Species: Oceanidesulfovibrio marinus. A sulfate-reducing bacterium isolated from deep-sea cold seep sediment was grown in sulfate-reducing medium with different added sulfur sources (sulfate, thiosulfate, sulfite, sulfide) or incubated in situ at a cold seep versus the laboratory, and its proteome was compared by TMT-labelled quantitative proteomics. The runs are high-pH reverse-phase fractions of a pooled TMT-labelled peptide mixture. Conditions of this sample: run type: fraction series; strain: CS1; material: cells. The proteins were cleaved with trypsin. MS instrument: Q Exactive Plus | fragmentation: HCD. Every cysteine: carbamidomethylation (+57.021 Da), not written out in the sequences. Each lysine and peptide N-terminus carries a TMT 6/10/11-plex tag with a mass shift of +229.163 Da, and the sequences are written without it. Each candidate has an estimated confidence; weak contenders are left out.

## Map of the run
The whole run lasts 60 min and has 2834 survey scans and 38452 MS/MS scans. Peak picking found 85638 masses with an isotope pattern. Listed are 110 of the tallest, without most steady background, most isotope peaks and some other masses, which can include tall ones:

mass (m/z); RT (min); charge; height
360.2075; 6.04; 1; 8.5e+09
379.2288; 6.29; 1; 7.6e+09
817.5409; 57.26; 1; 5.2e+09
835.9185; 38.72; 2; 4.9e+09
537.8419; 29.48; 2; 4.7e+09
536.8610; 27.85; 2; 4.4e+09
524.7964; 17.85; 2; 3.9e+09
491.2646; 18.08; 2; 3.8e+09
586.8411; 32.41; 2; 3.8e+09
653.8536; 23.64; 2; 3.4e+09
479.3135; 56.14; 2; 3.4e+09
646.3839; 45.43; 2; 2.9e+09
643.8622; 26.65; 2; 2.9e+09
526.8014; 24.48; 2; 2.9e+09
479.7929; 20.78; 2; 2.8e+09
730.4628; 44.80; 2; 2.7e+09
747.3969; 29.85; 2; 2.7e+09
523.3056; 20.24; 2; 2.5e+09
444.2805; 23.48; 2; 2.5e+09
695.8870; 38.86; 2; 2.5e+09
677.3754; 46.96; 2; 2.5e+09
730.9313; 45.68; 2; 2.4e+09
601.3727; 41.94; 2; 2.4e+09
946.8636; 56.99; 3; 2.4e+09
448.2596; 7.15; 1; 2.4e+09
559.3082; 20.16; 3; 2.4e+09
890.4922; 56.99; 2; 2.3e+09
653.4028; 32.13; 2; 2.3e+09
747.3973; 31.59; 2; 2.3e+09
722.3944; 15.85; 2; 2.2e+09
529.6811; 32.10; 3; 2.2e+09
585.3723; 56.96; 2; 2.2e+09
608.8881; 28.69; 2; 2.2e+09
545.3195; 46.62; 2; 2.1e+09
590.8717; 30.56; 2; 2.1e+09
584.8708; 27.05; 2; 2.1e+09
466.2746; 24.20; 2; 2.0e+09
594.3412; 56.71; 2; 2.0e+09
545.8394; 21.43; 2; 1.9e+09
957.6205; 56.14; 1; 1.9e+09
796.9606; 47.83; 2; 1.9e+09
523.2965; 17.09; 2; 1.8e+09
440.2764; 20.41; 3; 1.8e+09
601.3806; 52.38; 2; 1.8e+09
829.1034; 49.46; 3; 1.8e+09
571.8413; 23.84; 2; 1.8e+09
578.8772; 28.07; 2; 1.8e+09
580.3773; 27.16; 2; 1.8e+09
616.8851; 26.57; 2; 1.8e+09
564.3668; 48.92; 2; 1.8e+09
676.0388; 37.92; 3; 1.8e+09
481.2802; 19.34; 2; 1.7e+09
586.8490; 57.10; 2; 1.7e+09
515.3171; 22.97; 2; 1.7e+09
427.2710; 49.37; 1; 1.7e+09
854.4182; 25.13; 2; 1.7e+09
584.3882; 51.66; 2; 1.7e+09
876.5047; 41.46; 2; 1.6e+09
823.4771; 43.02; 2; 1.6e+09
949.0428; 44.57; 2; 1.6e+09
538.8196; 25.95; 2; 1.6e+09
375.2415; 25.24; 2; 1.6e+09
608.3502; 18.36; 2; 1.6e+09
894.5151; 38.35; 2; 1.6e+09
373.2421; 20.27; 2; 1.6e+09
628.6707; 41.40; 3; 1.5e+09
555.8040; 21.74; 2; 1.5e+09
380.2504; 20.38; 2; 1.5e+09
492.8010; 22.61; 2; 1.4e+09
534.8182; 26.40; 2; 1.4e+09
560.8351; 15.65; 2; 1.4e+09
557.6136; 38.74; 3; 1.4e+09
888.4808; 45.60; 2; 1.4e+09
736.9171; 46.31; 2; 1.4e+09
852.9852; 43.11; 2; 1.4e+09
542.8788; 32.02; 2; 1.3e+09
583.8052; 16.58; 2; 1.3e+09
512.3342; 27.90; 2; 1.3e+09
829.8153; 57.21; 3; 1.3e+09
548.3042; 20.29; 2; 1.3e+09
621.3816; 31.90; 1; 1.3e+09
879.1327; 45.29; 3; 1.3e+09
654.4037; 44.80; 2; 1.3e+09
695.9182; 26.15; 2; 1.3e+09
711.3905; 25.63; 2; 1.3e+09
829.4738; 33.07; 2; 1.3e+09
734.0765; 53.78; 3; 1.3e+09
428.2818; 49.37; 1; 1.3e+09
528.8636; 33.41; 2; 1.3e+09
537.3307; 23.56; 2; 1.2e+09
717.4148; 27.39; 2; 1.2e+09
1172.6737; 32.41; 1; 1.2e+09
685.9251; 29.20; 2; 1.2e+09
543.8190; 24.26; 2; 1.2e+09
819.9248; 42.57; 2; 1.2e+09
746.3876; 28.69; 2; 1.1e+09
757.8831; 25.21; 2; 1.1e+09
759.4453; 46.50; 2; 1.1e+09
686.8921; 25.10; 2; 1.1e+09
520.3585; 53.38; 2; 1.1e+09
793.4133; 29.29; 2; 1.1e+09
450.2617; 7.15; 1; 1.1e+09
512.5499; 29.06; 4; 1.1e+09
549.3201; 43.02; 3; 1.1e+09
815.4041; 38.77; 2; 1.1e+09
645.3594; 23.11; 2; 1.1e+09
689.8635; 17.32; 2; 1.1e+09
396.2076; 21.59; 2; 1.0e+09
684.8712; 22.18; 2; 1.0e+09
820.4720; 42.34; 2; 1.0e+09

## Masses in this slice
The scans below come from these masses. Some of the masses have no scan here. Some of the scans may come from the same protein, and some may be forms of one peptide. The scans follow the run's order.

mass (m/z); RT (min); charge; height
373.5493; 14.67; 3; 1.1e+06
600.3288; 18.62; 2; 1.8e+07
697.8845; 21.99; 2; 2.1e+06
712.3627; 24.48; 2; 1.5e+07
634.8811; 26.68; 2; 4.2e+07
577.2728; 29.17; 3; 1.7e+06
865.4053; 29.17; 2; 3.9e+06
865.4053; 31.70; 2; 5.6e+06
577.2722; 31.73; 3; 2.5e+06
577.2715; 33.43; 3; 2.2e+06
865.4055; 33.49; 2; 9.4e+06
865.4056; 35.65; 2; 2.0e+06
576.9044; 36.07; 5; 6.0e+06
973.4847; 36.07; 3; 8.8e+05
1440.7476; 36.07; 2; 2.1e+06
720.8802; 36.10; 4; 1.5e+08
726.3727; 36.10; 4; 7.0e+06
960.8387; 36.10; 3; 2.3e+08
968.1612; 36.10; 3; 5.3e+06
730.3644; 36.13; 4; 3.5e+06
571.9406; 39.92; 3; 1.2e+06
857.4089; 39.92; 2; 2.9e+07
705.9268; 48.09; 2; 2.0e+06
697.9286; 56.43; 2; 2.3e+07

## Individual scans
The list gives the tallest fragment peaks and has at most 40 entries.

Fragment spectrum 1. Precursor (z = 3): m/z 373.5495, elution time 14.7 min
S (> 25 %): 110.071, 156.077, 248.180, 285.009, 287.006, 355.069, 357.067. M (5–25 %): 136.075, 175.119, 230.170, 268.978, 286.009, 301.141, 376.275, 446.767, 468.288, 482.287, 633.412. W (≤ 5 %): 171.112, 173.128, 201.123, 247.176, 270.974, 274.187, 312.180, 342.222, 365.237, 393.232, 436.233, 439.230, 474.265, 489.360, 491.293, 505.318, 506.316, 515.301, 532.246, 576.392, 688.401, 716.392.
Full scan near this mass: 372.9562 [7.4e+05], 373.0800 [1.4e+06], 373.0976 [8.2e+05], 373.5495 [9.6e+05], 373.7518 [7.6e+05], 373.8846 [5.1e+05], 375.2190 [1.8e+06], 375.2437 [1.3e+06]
Interpreted peaks: no ion series assigned
Peptide: unassigned

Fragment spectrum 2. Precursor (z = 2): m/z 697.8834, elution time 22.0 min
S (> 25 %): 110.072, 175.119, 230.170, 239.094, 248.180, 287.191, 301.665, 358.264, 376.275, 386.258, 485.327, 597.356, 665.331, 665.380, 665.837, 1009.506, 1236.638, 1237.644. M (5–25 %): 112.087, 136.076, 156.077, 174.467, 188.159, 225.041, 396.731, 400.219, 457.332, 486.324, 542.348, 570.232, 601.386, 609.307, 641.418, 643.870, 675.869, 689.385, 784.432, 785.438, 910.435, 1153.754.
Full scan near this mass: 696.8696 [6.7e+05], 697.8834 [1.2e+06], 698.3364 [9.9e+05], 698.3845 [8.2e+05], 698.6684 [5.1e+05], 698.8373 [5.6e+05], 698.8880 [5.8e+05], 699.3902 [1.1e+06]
Interpreted peaks:
ion	m/z
y_1	175.119
y_9	910.435
y_10	1009.506
b_1	287.191
b_2	386.258
b_3	485.327
b_4	542.348
b_5	641.418
a_2	358.264
a_3	457.332
imm R-NH3	112.087
imm Y	136.076
intact tag	230.170
Peptide: GVVGVSTGNYGR [high]

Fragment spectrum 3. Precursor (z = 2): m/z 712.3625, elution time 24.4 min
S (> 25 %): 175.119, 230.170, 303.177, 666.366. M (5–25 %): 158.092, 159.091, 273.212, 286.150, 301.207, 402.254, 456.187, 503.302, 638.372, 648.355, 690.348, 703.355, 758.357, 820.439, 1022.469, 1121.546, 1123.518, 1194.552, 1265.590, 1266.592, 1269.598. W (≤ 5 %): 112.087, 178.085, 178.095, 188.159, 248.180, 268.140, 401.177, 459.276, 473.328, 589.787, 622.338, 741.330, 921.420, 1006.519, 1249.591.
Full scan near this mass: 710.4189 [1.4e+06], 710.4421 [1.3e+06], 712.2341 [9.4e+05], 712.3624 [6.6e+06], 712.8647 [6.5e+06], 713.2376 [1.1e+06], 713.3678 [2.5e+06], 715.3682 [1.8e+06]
Interpreted peaks:
ion	m/z
y_1	175.119
y_3	303.177
y_7	758.357
y_8	921.420
y_9	1022.469
y_10	1123.518
b_1	301.207
b_2	402.254
b_3	503.302
b_4	666.366
b_6	820.439
b_7	1006.519
b_8	1121.546
y_1-NH3	158.092
y_3-NH3	286.150
y_4-NH3	401.177
y_7-NH3	741.330
b_4-H2O	648.355
a_1	273.212
a_4	638.372
parent-H2O 2+	703.355
internal PGWD	456.187
imm R-NH3	112.087
imm W	159.091
intact tag	230.170
Peptide: ATTYPGWDGAR [very high]

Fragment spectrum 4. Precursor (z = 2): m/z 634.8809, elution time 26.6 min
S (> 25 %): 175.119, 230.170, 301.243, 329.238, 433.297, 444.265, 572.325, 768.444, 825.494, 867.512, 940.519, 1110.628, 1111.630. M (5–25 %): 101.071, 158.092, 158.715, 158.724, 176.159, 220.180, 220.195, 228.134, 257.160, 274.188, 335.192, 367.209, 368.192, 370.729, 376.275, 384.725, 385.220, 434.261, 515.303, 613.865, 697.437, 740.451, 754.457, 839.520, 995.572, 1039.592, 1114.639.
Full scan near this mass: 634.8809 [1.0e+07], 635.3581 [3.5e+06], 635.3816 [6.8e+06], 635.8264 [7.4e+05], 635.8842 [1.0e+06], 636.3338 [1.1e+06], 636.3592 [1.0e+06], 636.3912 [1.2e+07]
Interpreted peaks:
ion	m/z
y_1	175.119
y_2	274.188
y_6	697.437
y_7	754.457
y_8	825.494
y_9	940.519
b_1	329.238
b_2	444.265
b_3	515.303
b_4	572.325
b_6	768.444
b_7	867.512
b_8	995.572
y_1-NH3	158.092
y_2-NH3	257.160
y_3-NH3	385.220
a_1	301.243
a_6	740.451
a_7	839.520
internal VQ	228.134
imm Q	101.071
intact tag	230.170
Peptide: VDAGPVVQVR [very high]

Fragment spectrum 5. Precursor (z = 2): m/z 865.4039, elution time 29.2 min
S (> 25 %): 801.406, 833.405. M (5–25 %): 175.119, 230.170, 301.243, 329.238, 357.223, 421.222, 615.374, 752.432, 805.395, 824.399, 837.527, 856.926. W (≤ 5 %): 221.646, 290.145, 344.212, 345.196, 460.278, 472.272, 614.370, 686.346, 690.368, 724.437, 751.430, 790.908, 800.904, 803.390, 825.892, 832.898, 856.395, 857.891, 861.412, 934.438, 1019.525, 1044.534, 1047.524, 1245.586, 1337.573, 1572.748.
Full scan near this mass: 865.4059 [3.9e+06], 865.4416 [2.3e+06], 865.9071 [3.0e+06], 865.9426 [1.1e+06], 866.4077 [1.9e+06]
Interpreted peaks:
ion	m/z
y_1	175.119
y_3	421.222
b_1	329.238
b_2	460.278
b_4	690.368
b_5	805.395
b_6	934.438
b_7	1047.524
y_3-CH4SO	357.223
y_7-CH4SO	861.412
y_11-CH4SO	1337.573
b_9-CH4SO	1245.586
a_1	301.243
a_7	1019.525
parent-CH4SO 2+	833.405
parent-H2O 2+	856.395
intact tag	230.170
Peptide: VMTEDEIM[+15.9949]DM[+15.9949]VR [very high]

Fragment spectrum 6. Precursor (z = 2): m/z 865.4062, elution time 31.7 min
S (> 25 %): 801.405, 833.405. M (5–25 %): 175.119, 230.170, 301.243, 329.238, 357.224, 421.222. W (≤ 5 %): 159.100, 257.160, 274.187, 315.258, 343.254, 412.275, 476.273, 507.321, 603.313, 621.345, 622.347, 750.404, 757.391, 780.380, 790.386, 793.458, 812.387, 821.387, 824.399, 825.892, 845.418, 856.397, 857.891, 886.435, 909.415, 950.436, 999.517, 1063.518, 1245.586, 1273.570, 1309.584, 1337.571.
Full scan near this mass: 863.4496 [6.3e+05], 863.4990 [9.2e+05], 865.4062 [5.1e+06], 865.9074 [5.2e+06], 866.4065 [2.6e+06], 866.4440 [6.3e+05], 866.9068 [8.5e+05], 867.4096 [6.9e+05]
The same precursor as scan 5, but 3 min later. A modification may sit on another residue here, which would move the fragments between the two sites. The peaks in common include scan 5's b_1, y_1 and y_3.
Interpreted peaks:
ion	m/z
y_1	175.119
y_2	274.187
y_3	421.222
y_6	780.380
y_7	909.415
b_1	329.238
b_2	476.273
b_5	821.387
b_6	950.436
b_7	1063.518
b_9	1309.584
y_2-NH3	257.160
y_3-CH4SO	357.224
y_7-CH4SO	845.418
y_11-CH4SO	1337.571
b_2-CH4SO	412.275
b_5-CH4SO	757.391
b_6-CH4SO	886.435
b_7-CH4SO	999.517
b_9-CH4SO	1245.586
a_1	301.243
parent-CH4SO 2+	833.405
parent-H2O 2+	856.397
intact tag	230.170
Peptide: VM[+15.9949]TEDEIMDM[+15.9949]VR [very high]

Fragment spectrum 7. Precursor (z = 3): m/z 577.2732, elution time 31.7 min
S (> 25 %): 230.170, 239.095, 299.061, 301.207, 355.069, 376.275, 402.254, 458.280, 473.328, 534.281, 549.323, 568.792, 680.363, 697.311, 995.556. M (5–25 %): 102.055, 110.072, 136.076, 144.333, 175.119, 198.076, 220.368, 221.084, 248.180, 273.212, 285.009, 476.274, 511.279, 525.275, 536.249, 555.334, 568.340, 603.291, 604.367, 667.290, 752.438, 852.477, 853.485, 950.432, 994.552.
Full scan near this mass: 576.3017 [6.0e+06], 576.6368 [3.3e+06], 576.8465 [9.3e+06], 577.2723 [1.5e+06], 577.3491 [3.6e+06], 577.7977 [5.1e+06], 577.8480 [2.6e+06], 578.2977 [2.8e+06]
The same neutral mass as scan 6, at another charge and at about the same time. Shared peaks include that scan's b_2, b_6 and y_1.
Interpreted peaks:
ion	m/z
y_1	175.119
y_4	536.249
y_5	667.290
b_2	476.274
b_6	950.432
y_5-CH4SO	603.291
a_3	549.323
imm E	102.055
intact tag	230.170
Peptide: VM[+15.9949]TEDEIMDM[+15.9949]VR [high]

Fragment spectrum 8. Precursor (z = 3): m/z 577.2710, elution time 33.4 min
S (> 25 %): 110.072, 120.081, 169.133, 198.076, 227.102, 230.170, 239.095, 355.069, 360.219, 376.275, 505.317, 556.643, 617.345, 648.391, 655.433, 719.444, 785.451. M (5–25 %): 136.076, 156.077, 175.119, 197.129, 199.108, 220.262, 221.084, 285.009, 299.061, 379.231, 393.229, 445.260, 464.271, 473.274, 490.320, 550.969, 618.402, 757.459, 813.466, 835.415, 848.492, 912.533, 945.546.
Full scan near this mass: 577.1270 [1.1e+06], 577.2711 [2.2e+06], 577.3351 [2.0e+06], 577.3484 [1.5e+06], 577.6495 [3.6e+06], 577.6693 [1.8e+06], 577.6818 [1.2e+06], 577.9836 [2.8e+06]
Interpreted peaks:
ion	m/z
y_1	175.119
intact tag	230.170
Peptide: VMTEDEIM[+15.9949]DM[+15.9949]VR [very low] / VM[+15.9949]TEDEIM[+15.9949]DMVR [very low] / VM[+15.9949]TEDEIMDM[+15.9949]VR [very low]
Likely interfering peptide: LFTGHPETLEK (3+), giving y_1 376.275, b_2 490.320, y_2 505.317, y_3 618.402, b_4 648.391, b_5 785.451, y_5 848.492, y_6 945.546

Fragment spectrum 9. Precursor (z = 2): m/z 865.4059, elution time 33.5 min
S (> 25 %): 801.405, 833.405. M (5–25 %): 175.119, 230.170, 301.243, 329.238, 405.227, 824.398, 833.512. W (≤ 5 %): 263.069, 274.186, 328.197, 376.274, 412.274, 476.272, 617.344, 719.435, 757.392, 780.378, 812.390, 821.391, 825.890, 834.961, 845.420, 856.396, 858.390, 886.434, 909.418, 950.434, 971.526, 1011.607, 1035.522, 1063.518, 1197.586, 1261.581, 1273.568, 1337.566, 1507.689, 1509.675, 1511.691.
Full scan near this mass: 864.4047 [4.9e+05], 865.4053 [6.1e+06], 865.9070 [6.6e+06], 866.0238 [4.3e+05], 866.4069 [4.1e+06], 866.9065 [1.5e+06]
Same neutral mass as scan 7, at another charge, but 2 min later. A modification may sit on another residue here, which would move the fragments between the two sites. Shared peaks include that scan's b_2, b_6 and y_1.
Interpreted peaks:
ion	m/z
y_1	175.119
y_2	274.186
y_3	405.227
y_6	780.378
y_7	909.418
b_1	329.238
b_2	476.272
b_5	821.391
b_6	950.434
b_7	1063.518
y_7-CH4SO	845.420
y_11-CH4SO	1337.566
b_2-CH4SO	412.274
b_5-CH4SO	757.392
b_6-CH4SO	886.434
b_9-CH4SO	1261.581
a_1	301.243
a_7	1035.522
parent-CH4SO 2+	833.405
parent-H2O 2+	856.396
intact tag	230.170
Peptide: VM[+15.9949]TEDEIM[+15.9949]DMVR [very high]

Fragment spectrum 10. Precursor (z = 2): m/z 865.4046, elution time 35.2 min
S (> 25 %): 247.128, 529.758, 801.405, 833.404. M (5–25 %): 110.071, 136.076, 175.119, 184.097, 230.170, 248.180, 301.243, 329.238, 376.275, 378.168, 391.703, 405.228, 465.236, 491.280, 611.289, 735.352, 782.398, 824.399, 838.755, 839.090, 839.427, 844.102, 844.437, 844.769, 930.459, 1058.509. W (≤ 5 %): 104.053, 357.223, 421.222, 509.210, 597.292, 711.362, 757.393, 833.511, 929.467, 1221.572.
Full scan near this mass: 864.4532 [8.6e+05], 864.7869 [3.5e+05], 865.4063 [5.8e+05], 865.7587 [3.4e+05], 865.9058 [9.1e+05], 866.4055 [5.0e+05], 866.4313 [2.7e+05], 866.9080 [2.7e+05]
Interpreted peaks:
ion	m/z
y_1	175.119
y_3	421.222
b_1	329.238
y_3-CH4SO	357.223
b_5-CH4SO	757.393
a_1	301.243
parent-CH4SO 2+	833.404
imm M	104.053
intact tag	230.170
Peptide: VM[+15.9949]TEDEIMDM[+15.9949]VR [very low] / VM[+15.9949]TEDEIM[+15.9949]DMVR [very low] / VMTEDEIM[+15.9949]DM[+15.9949]VR [very low]

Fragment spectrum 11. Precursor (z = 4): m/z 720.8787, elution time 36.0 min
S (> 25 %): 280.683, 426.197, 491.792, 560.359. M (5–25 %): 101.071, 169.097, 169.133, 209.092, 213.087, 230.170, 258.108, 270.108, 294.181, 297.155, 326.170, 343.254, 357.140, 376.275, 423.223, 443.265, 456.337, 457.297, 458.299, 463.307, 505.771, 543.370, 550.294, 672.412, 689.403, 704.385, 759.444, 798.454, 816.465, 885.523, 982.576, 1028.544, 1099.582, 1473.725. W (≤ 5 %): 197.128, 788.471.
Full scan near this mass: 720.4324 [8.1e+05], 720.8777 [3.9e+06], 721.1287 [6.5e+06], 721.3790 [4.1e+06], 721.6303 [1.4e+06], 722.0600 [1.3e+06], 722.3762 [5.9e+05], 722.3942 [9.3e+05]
Interpreted peaks:
ion	m/z
y_1	376.275
y_2	463.307
y_3	560.359
y_3 2+	280.683
y_4	689.403
y_5	788.471
y_6	885.523
y_6 2+	443.265
y_7	982.576
y_7 2+	491.792
y_11 2+	704.385
b_1	343.254
b_2	456.337
b_3	543.370
b_4	672.412
b_5	759.444
b_6	816.465
b_8	1028.544
b_9	1099.582
b_13	1473.725
b_6-H2O	798.454
internal AP	169.097
internal PV-CO	169.133
internal PV	197.128
internal PD	213.087
internal QE	258.108
internal GPD	270.108
internal PPV	294.181
internal PAQ	297.155
internal PVE	326.170
internal SGPD	357.140
internal EPPV	423.223
internal PAQE	426.197
imm Q	101.071
intact tag	230.170
Peptide: ILSESGPDASTDAPAQEPPVEPSK [very high]

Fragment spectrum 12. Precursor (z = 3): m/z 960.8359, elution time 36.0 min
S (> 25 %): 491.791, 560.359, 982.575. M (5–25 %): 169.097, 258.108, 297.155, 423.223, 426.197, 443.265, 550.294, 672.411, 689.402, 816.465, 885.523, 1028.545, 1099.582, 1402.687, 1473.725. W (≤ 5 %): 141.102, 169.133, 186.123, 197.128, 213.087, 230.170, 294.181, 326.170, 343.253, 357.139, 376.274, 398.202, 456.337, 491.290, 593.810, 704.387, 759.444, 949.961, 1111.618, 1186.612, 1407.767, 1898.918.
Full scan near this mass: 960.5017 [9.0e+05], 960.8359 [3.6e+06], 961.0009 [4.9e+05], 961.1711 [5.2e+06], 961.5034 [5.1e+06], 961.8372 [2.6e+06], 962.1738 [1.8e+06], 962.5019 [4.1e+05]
Same neutral mass as scan 11, at another charge and at about the same time. Recurring here: scan 11's y_1, y_3, y_4, y_6, y_6 2+, y_7, y_7 2+ and y_11 2+.
Interpreted peaks:
ion	m/z
y_1	376.274
y_3	560.359
y_4	689.402
y_6	885.523
y_6 2+	443.265
y_7	982.575
y_7 2+	491.791
y_8	1111.618
y_11	1407.767
y_11 2+	704.387
b_1	343.253
b_2	456.337
b_4	672.411
b_5	759.444
b_6	816.465
b_8	1028.545
b_9	1099.582
b_10	1186.612
b_12	1402.687
b_13	1473.725
b_17	1898.918
internal AP-CO	141.102
internal AP	169.097
internal PV-CO	169.133
internal PV	197.128
internal PD	213.087
internal QE	258.108
internal PPV	294.181
internal PAQ	297.155
internal PVE	326.170
internal SGPD	357.139
internal EPPV	423.223
internal PAQE	426.197
intact tag	230.170
Peptide: ILSESGPDASTDAPAQEPPVEPSK [very high]

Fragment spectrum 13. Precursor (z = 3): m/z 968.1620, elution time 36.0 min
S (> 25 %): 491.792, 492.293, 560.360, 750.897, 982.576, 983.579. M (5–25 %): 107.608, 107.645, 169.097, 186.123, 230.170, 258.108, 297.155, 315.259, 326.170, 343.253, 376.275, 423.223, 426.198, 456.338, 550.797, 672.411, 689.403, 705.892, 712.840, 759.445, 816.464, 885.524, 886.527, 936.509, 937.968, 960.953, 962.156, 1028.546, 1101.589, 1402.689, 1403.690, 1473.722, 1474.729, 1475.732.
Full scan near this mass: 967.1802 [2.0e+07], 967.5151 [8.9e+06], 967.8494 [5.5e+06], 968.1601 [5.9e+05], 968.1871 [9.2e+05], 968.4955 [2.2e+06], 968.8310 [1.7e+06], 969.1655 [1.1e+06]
Interpreted peaks: no ion series assigned
Peptide: unassigned

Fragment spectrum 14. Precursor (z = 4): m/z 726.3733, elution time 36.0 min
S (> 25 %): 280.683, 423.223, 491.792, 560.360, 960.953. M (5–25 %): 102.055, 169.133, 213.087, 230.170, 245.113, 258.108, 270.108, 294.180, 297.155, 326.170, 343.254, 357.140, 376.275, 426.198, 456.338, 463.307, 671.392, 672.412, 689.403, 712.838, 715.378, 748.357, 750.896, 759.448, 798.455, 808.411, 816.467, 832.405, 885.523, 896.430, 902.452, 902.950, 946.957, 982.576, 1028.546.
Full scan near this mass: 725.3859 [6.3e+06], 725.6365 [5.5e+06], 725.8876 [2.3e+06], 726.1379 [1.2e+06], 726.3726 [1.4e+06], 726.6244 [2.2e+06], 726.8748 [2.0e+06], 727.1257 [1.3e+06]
Interpreted peaks: no ion series assigned
Peptide: no reliable match

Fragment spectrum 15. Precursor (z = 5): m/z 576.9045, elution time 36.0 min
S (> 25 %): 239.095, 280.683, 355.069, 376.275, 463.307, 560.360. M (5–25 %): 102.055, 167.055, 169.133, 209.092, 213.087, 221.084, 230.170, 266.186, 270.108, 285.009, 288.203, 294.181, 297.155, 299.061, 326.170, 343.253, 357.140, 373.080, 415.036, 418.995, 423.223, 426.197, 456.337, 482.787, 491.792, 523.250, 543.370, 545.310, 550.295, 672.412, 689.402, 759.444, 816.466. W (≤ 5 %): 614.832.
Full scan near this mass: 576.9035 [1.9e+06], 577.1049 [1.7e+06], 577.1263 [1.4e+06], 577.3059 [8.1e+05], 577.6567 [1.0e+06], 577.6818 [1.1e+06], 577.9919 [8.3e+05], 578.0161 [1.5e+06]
Same neutral mass as scan 12, in a different charge state and at about the same time. Recurring here: that scan's b_2, b_4, b_5, b_6, y_1, y_3, y_4 and y_7 2+.
Interpreted peaks:
ion	m/z
y_1	376.275
y_2	463.307
y_3	560.360
y_3 2+	280.683
y_4	689.402
y_7 2+	491.792
b_1	343.253
b_2	456.337
b_3	543.370
b_4	672.412
b_5	759.444
b_6	816.466
y_7-H2O 2+	482.787
internal PD	213.087
internal GPD	270.108
internal PPV	294.181
internal PAQ	297.155
internal PVE	326.170
internal SGPD	357.140
internal EPPV	423.223
internal PAQE	426.197
internal PAQEP	523.250
imm E	102.055
intact tag	230.170
Peptide: ILSESGPDASTDAPAQEPPVEPSK [high]

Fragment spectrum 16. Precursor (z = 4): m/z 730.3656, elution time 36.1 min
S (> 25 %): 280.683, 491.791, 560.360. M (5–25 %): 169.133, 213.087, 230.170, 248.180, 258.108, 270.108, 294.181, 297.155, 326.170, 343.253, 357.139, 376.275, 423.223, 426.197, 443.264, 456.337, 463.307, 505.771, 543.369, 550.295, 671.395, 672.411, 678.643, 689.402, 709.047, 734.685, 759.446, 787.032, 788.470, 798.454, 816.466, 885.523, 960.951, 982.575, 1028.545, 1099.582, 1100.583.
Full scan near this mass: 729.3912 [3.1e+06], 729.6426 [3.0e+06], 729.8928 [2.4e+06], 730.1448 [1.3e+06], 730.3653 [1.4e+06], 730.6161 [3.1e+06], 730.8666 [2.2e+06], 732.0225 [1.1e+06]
Relative to scan 15, this peptide measures about 37.95 Da heavier. Shared peaks include that scan's b_5, b_6, y_1, y_2, y_3, y_3 2+, y_4 and y_7 2+.
Interpreted peaks:
ion	m/z
y_1	376.275
y_2	463.307
y_3	560.360
y_3 2+	280.683
y_4	689.402
y_5	788.470
y_6	885.523
y_6 2+	443.264
y_7	982.575
y_7 2+	491.791
b_1	343.253
b_2	456.337
b_3	543.369
b_4	672.411
b_5	759.446
b_6	816.466
b_8	1028.545
b_9	1099.582
y_4-H2O	671.395
b_6-H2O	798.454
internal PD	213.087
internal GPD	270.108
internal PPV	294.181
internal PAQ	297.155
internal PVE	326.170
internal SGPD	357.139
internal PPVE	423.223
intact tag	230.170
b_9 isotope	1100.583
Peptide: ILSESGPDASTDAPAQEPPVEPSK plus a calcium ion in place of two protons (+37.947 Da), site not determined [high]

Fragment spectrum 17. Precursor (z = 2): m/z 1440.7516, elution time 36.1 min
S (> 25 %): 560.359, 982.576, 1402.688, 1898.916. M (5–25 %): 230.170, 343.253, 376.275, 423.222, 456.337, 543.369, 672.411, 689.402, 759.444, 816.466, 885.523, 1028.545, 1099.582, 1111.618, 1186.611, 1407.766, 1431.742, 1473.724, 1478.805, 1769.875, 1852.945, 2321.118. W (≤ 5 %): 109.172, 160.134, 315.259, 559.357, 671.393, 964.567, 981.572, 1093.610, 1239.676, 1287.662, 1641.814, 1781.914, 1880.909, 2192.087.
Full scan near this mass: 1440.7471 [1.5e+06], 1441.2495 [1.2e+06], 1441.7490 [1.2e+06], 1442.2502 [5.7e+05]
The same neutral mass as scan 15, in a different charge state and at about the same time. Recurring here: scan 15's b_2, b_3, b_4, b_5, b_6, y_1, y_3 and y_4.
Interpreted peaks:
ion	m/z
y_1	376.275
y_3	560.359
y_4	689.402
y_6	885.523
y_7	982.576
y_8	1111.618
y_9	1239.676
y_11	1407.766
y_12	1478.805
y_15	1781.914
y_16	1852.945
b_1	343.253
b_2	456.337
b_3	543.369
b_4	672.411
b_5	759.444
b_6	816.466
b_8	1028.545
b_9	1099.582
b_10	1186.611
b_11	1287.662
b_12	1402.688
b_13	1473.724
b_15	1641.814
b_16	1769.875
b_17	1898.916
b_20	2192.087
b_21	2321.118
y_4-H2O	671.393
y_7-H2O	964.567
y_8-H2O	1093.610
b_17-H2O	1880.909
a_1	315.259
parent-H2O 2+	1431.742
internal EPPV	423.222
intact tag	230.170
Peptide: ILSESGPDASTDAPAQEPPVEPSK [very high]

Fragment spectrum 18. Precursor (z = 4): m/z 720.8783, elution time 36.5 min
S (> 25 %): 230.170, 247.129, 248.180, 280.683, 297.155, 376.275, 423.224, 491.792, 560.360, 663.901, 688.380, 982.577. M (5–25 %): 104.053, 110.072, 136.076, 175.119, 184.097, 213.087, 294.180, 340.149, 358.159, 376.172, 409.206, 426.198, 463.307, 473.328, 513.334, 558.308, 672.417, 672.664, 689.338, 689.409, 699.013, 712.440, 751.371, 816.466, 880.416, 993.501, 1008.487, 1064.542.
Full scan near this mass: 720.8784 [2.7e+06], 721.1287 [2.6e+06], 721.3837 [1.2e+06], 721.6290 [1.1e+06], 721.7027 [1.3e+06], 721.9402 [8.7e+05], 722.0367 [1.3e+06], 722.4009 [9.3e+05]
The same precursor as scan 11. Shared peaks include that scan's b_6, y_1, y_2, y_3, y_3 2+, y_4, y_7 and y_7 2+.
Interpreted peaks:
ion	m/z
y_1	376.275
y_2	463.307
y_3	560.360
y_3 2+	280.683
y_4	689.409
y_7	982.577
y_7 2+	491.792
b_4	672.417
b_6	816.466
internal PPV	294.180
internal PAQ	297.155
internal EPPV	423.224
internal PAQE	426.198
intact tag	230.170
Peptide: ILSESGPDASTDAPAQEPPVEPSK [high]

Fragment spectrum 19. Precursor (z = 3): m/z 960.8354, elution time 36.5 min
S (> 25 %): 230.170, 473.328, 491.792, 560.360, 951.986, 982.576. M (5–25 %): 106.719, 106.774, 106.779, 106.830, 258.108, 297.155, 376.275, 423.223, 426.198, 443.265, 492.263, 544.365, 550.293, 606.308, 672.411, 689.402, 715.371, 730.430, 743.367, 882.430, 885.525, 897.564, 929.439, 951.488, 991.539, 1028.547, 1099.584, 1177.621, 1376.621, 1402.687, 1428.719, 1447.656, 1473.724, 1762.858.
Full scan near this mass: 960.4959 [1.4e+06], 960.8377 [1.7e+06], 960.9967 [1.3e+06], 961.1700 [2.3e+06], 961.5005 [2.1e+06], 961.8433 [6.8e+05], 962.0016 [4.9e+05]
The same neutral mass as scan 18, in a different charge state and at about the same time. Recurring here: that scan's b_4, y_1, y_3, y_4, y_7 and y_7 2+.
Interpreted peaks:
ion	m/z
y_1	376.275
y_3	560.360
y_4	689.402
y_6	885.525
y_6 2+	443.265
y_7	982.576
y_7 2+	491.792
b_4	672.411
b_8	1028.547
b_9	1099.584
b_12	1402.687
b_13	1473.724
internal QE	258.108
internal PAQ	297.155
internal EPPV	423.223
internal PAQE	426.198
intact tag	230.170
Peptide: ILSESGPDASTDAPAQEPPVEPSK [high]
Likely interfering peptide: FDNHWGGFGEAPK (2+), giving y_2 473.328, b_2 492.263, y_3 544.365, b_3 606.308, y_5 730.430, b_4 743.367, y_8 991.539, y_9 1177.621, b_10 1376.621, y_11 1428.719, b_11 1447.656

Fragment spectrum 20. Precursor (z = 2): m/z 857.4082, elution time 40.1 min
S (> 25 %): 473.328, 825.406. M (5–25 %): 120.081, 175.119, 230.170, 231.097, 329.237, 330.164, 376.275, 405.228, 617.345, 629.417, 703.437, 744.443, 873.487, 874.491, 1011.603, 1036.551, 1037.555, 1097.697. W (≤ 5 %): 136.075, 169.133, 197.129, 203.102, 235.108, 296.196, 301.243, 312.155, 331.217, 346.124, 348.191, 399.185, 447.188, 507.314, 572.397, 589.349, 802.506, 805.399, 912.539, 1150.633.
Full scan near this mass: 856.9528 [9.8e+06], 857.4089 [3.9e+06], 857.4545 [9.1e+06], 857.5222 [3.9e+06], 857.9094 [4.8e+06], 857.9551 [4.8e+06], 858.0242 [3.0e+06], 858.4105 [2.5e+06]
Against scan 5, this peptide measures about 15.99 Da lighter. Shared peaks include that scan's b_1, b_5 and y_1. Moved by the same mass: scan 5's y_3 to 405.228.
Interpreted peaks:
ion	m/z
y_1	175.119
y_3	405.228
b_1	329.237
b_5	805.399
a_1	301.243
parent-CH4SO 2+	825.406
intact tag	230.170
Peptide: VMTEDEIM[+15.9949]DMVR [high]

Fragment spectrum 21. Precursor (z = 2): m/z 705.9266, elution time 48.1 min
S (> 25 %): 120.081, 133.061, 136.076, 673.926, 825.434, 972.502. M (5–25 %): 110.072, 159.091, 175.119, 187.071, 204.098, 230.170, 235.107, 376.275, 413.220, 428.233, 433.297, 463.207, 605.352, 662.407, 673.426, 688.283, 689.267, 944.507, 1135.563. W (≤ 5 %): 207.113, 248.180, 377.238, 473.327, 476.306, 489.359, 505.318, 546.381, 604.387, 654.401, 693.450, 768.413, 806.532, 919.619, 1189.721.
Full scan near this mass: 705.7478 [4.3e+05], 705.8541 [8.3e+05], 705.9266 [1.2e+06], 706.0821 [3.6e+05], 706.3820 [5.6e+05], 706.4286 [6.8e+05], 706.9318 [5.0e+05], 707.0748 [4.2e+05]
Interpreted peaks:
ion	m/z
y_1	376.275
y_2	433.297
y_3	546.381
y_4	693.450
y_5	806.532
y_6	919.619
b_2-CH4SO	428.233
b_4-CH4SO	654.401
parent-CH4SO 2+	673.926
imm F	120.081
intact tag	230.170
Peptide: M[+15.9949]DILFLGK [very high]

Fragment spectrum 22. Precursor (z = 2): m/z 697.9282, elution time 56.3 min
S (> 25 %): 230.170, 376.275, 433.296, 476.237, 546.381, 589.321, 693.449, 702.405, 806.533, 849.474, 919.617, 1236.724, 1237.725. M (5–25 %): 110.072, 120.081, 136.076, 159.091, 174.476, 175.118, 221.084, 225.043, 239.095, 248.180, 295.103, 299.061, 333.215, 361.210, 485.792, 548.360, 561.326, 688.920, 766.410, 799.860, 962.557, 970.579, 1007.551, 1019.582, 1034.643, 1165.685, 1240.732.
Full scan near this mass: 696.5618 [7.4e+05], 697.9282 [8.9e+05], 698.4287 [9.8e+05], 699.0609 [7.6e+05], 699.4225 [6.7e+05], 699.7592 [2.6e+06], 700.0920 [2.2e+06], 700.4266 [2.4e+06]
Compared with scan 21, this peptide measures about 16.00 Da lighter. Recurring here: that scan's y_1, y_2, y_3, y_4, y_5 and y_6.
Interpreted peaks:
ion	m/z
y_1	376.275
y_2	433.296
y_3	546.381
y_4	693.449
y_5	806.533
y_6	919.617
y_7	1034.643
b_1	361.210
b_2	476.237
b_3	589.321
b_4	702.405
b_5	849.474
b_6	962.557
b_7	1019.582
a_1	333.215
a_3	561.326
parent-H2O 2+	688.920
imm F	120.081
intact tag	230.170
Peptide: MDILFLGK [very high]

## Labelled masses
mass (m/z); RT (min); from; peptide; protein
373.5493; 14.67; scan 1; unknown; -
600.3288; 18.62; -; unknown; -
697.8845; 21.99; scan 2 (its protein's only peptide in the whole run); GVVGVSTGNYGR; Hydroxyectoine utilization dehydratase EutB (A0A6P1ZNL7) (rests on one peptide)
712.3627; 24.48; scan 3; ATTYPGWDGAR; Formyl transferase N-terminal domain-containing protein (A0ABX6NA71)
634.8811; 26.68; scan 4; VDAGPVVQVR; Formyl transferase N-terminal domain-containing protein (A0ABX6NA71)
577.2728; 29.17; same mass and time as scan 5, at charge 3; VMTEDEIM[+15.9949]DM[+15.9949]VR; Transcriptional regulator (A0A6P1ZHX4)
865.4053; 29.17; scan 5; VMTEDEIM[+15.9949]DM[+15.9949]VR; Transcriptional regulator (A0A6P1ZHX4)
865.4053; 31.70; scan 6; VM[+15.9949]TEDEIMDM[+15.9949]VR; Transcriptional regulator (A0A6P1ZHX4)
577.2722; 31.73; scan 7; VM[+15.9949]TEDEIMDM[+15.9949]VR; Transcriptional regulator (A0A6P1ZHX4)
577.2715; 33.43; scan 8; VMTEDEIM[+15.9949]DM[+15.9949]VR (only a guess); Transcriptional regulator (A0A6P1ZHX4), if the peptide is right
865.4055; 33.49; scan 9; VM[+15.9949]TEDEIM[+15.9949]DMVR; Transcriptional regulator (A0A6P1ZHX4)
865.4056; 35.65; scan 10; VM[+15.9949]TEDEIMDM[+15.9949]VR (site uncertain); Transcriptional regulator (A0A6P1ZHX4)
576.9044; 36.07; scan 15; ILSESGPDASTDAPAQEPPVEPSK; Transcriptional regulator (A0A6P1ZHX4)
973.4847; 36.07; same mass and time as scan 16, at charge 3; ILSESGPDASTDAPAQEPPVEPSK and a calcium ion in place of two protons (+37.947 Da), position not fixed by the fragments; Transcriptional regulator (A0A6P1ZHX4)
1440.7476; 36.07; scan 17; ILSESGPDASTDAPAQEPPVEPSK; Transcriptional regulator (A0A6P1ZHX4)
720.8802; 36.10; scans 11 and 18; ILSESGPDASTDAPAQEPPVEPSK; Transcriptional regulator (A0A6P1ZHX4)
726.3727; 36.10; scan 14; unknown; -
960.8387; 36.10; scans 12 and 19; ILSESGPDASTDAPAQEPPVEPSK; Transcriptional regulator (A0A6P1ZHX4)
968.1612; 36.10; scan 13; unknown; -
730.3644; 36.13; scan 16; ILSESGPDASTDAPAQEPPVEPSK + a calcium ion in place of two protons (+37.947 Da) (site open); Transcriptional regulator (A0A6P1ZHX4)
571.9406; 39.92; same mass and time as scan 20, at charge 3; VMTEDEIM[+15.9949]DMVR; Transcriptional regulator (A0A6P1ZHX4)
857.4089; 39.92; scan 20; VMTEDEIM[+15.9949]DMVR; Transcriptional regulator (A0A6P1ZHX4)
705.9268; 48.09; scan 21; M[+15.9949]DILFLGK; Formyl transferase N-terminal domain-containing protein (A0ABX6NA71)
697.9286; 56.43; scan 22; MDILFLGK; Formyl transferase N-terminal domain-containing protein (A0ABX6NA71)

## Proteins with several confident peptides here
- Scans 3, 4, 21 and 22: 3 peptides of Formyl transferase N-terminal domain-containing protein (E8L03_00505, A0ABX6NA71). These scans cover residues 1-8, 110-119 and 195-205 of its 227 residues.
- Scans 5, 6, 7, 9, 10, 11, 12, 15, 16, 17, 18, 19 and 20: 2 peptides of Transcriptional regulator (DQK91_08615, A0A6P1ZHX4). These scans cover residues 20-31 and 39-62 of its 133 residues. Scan 8 may belong here too.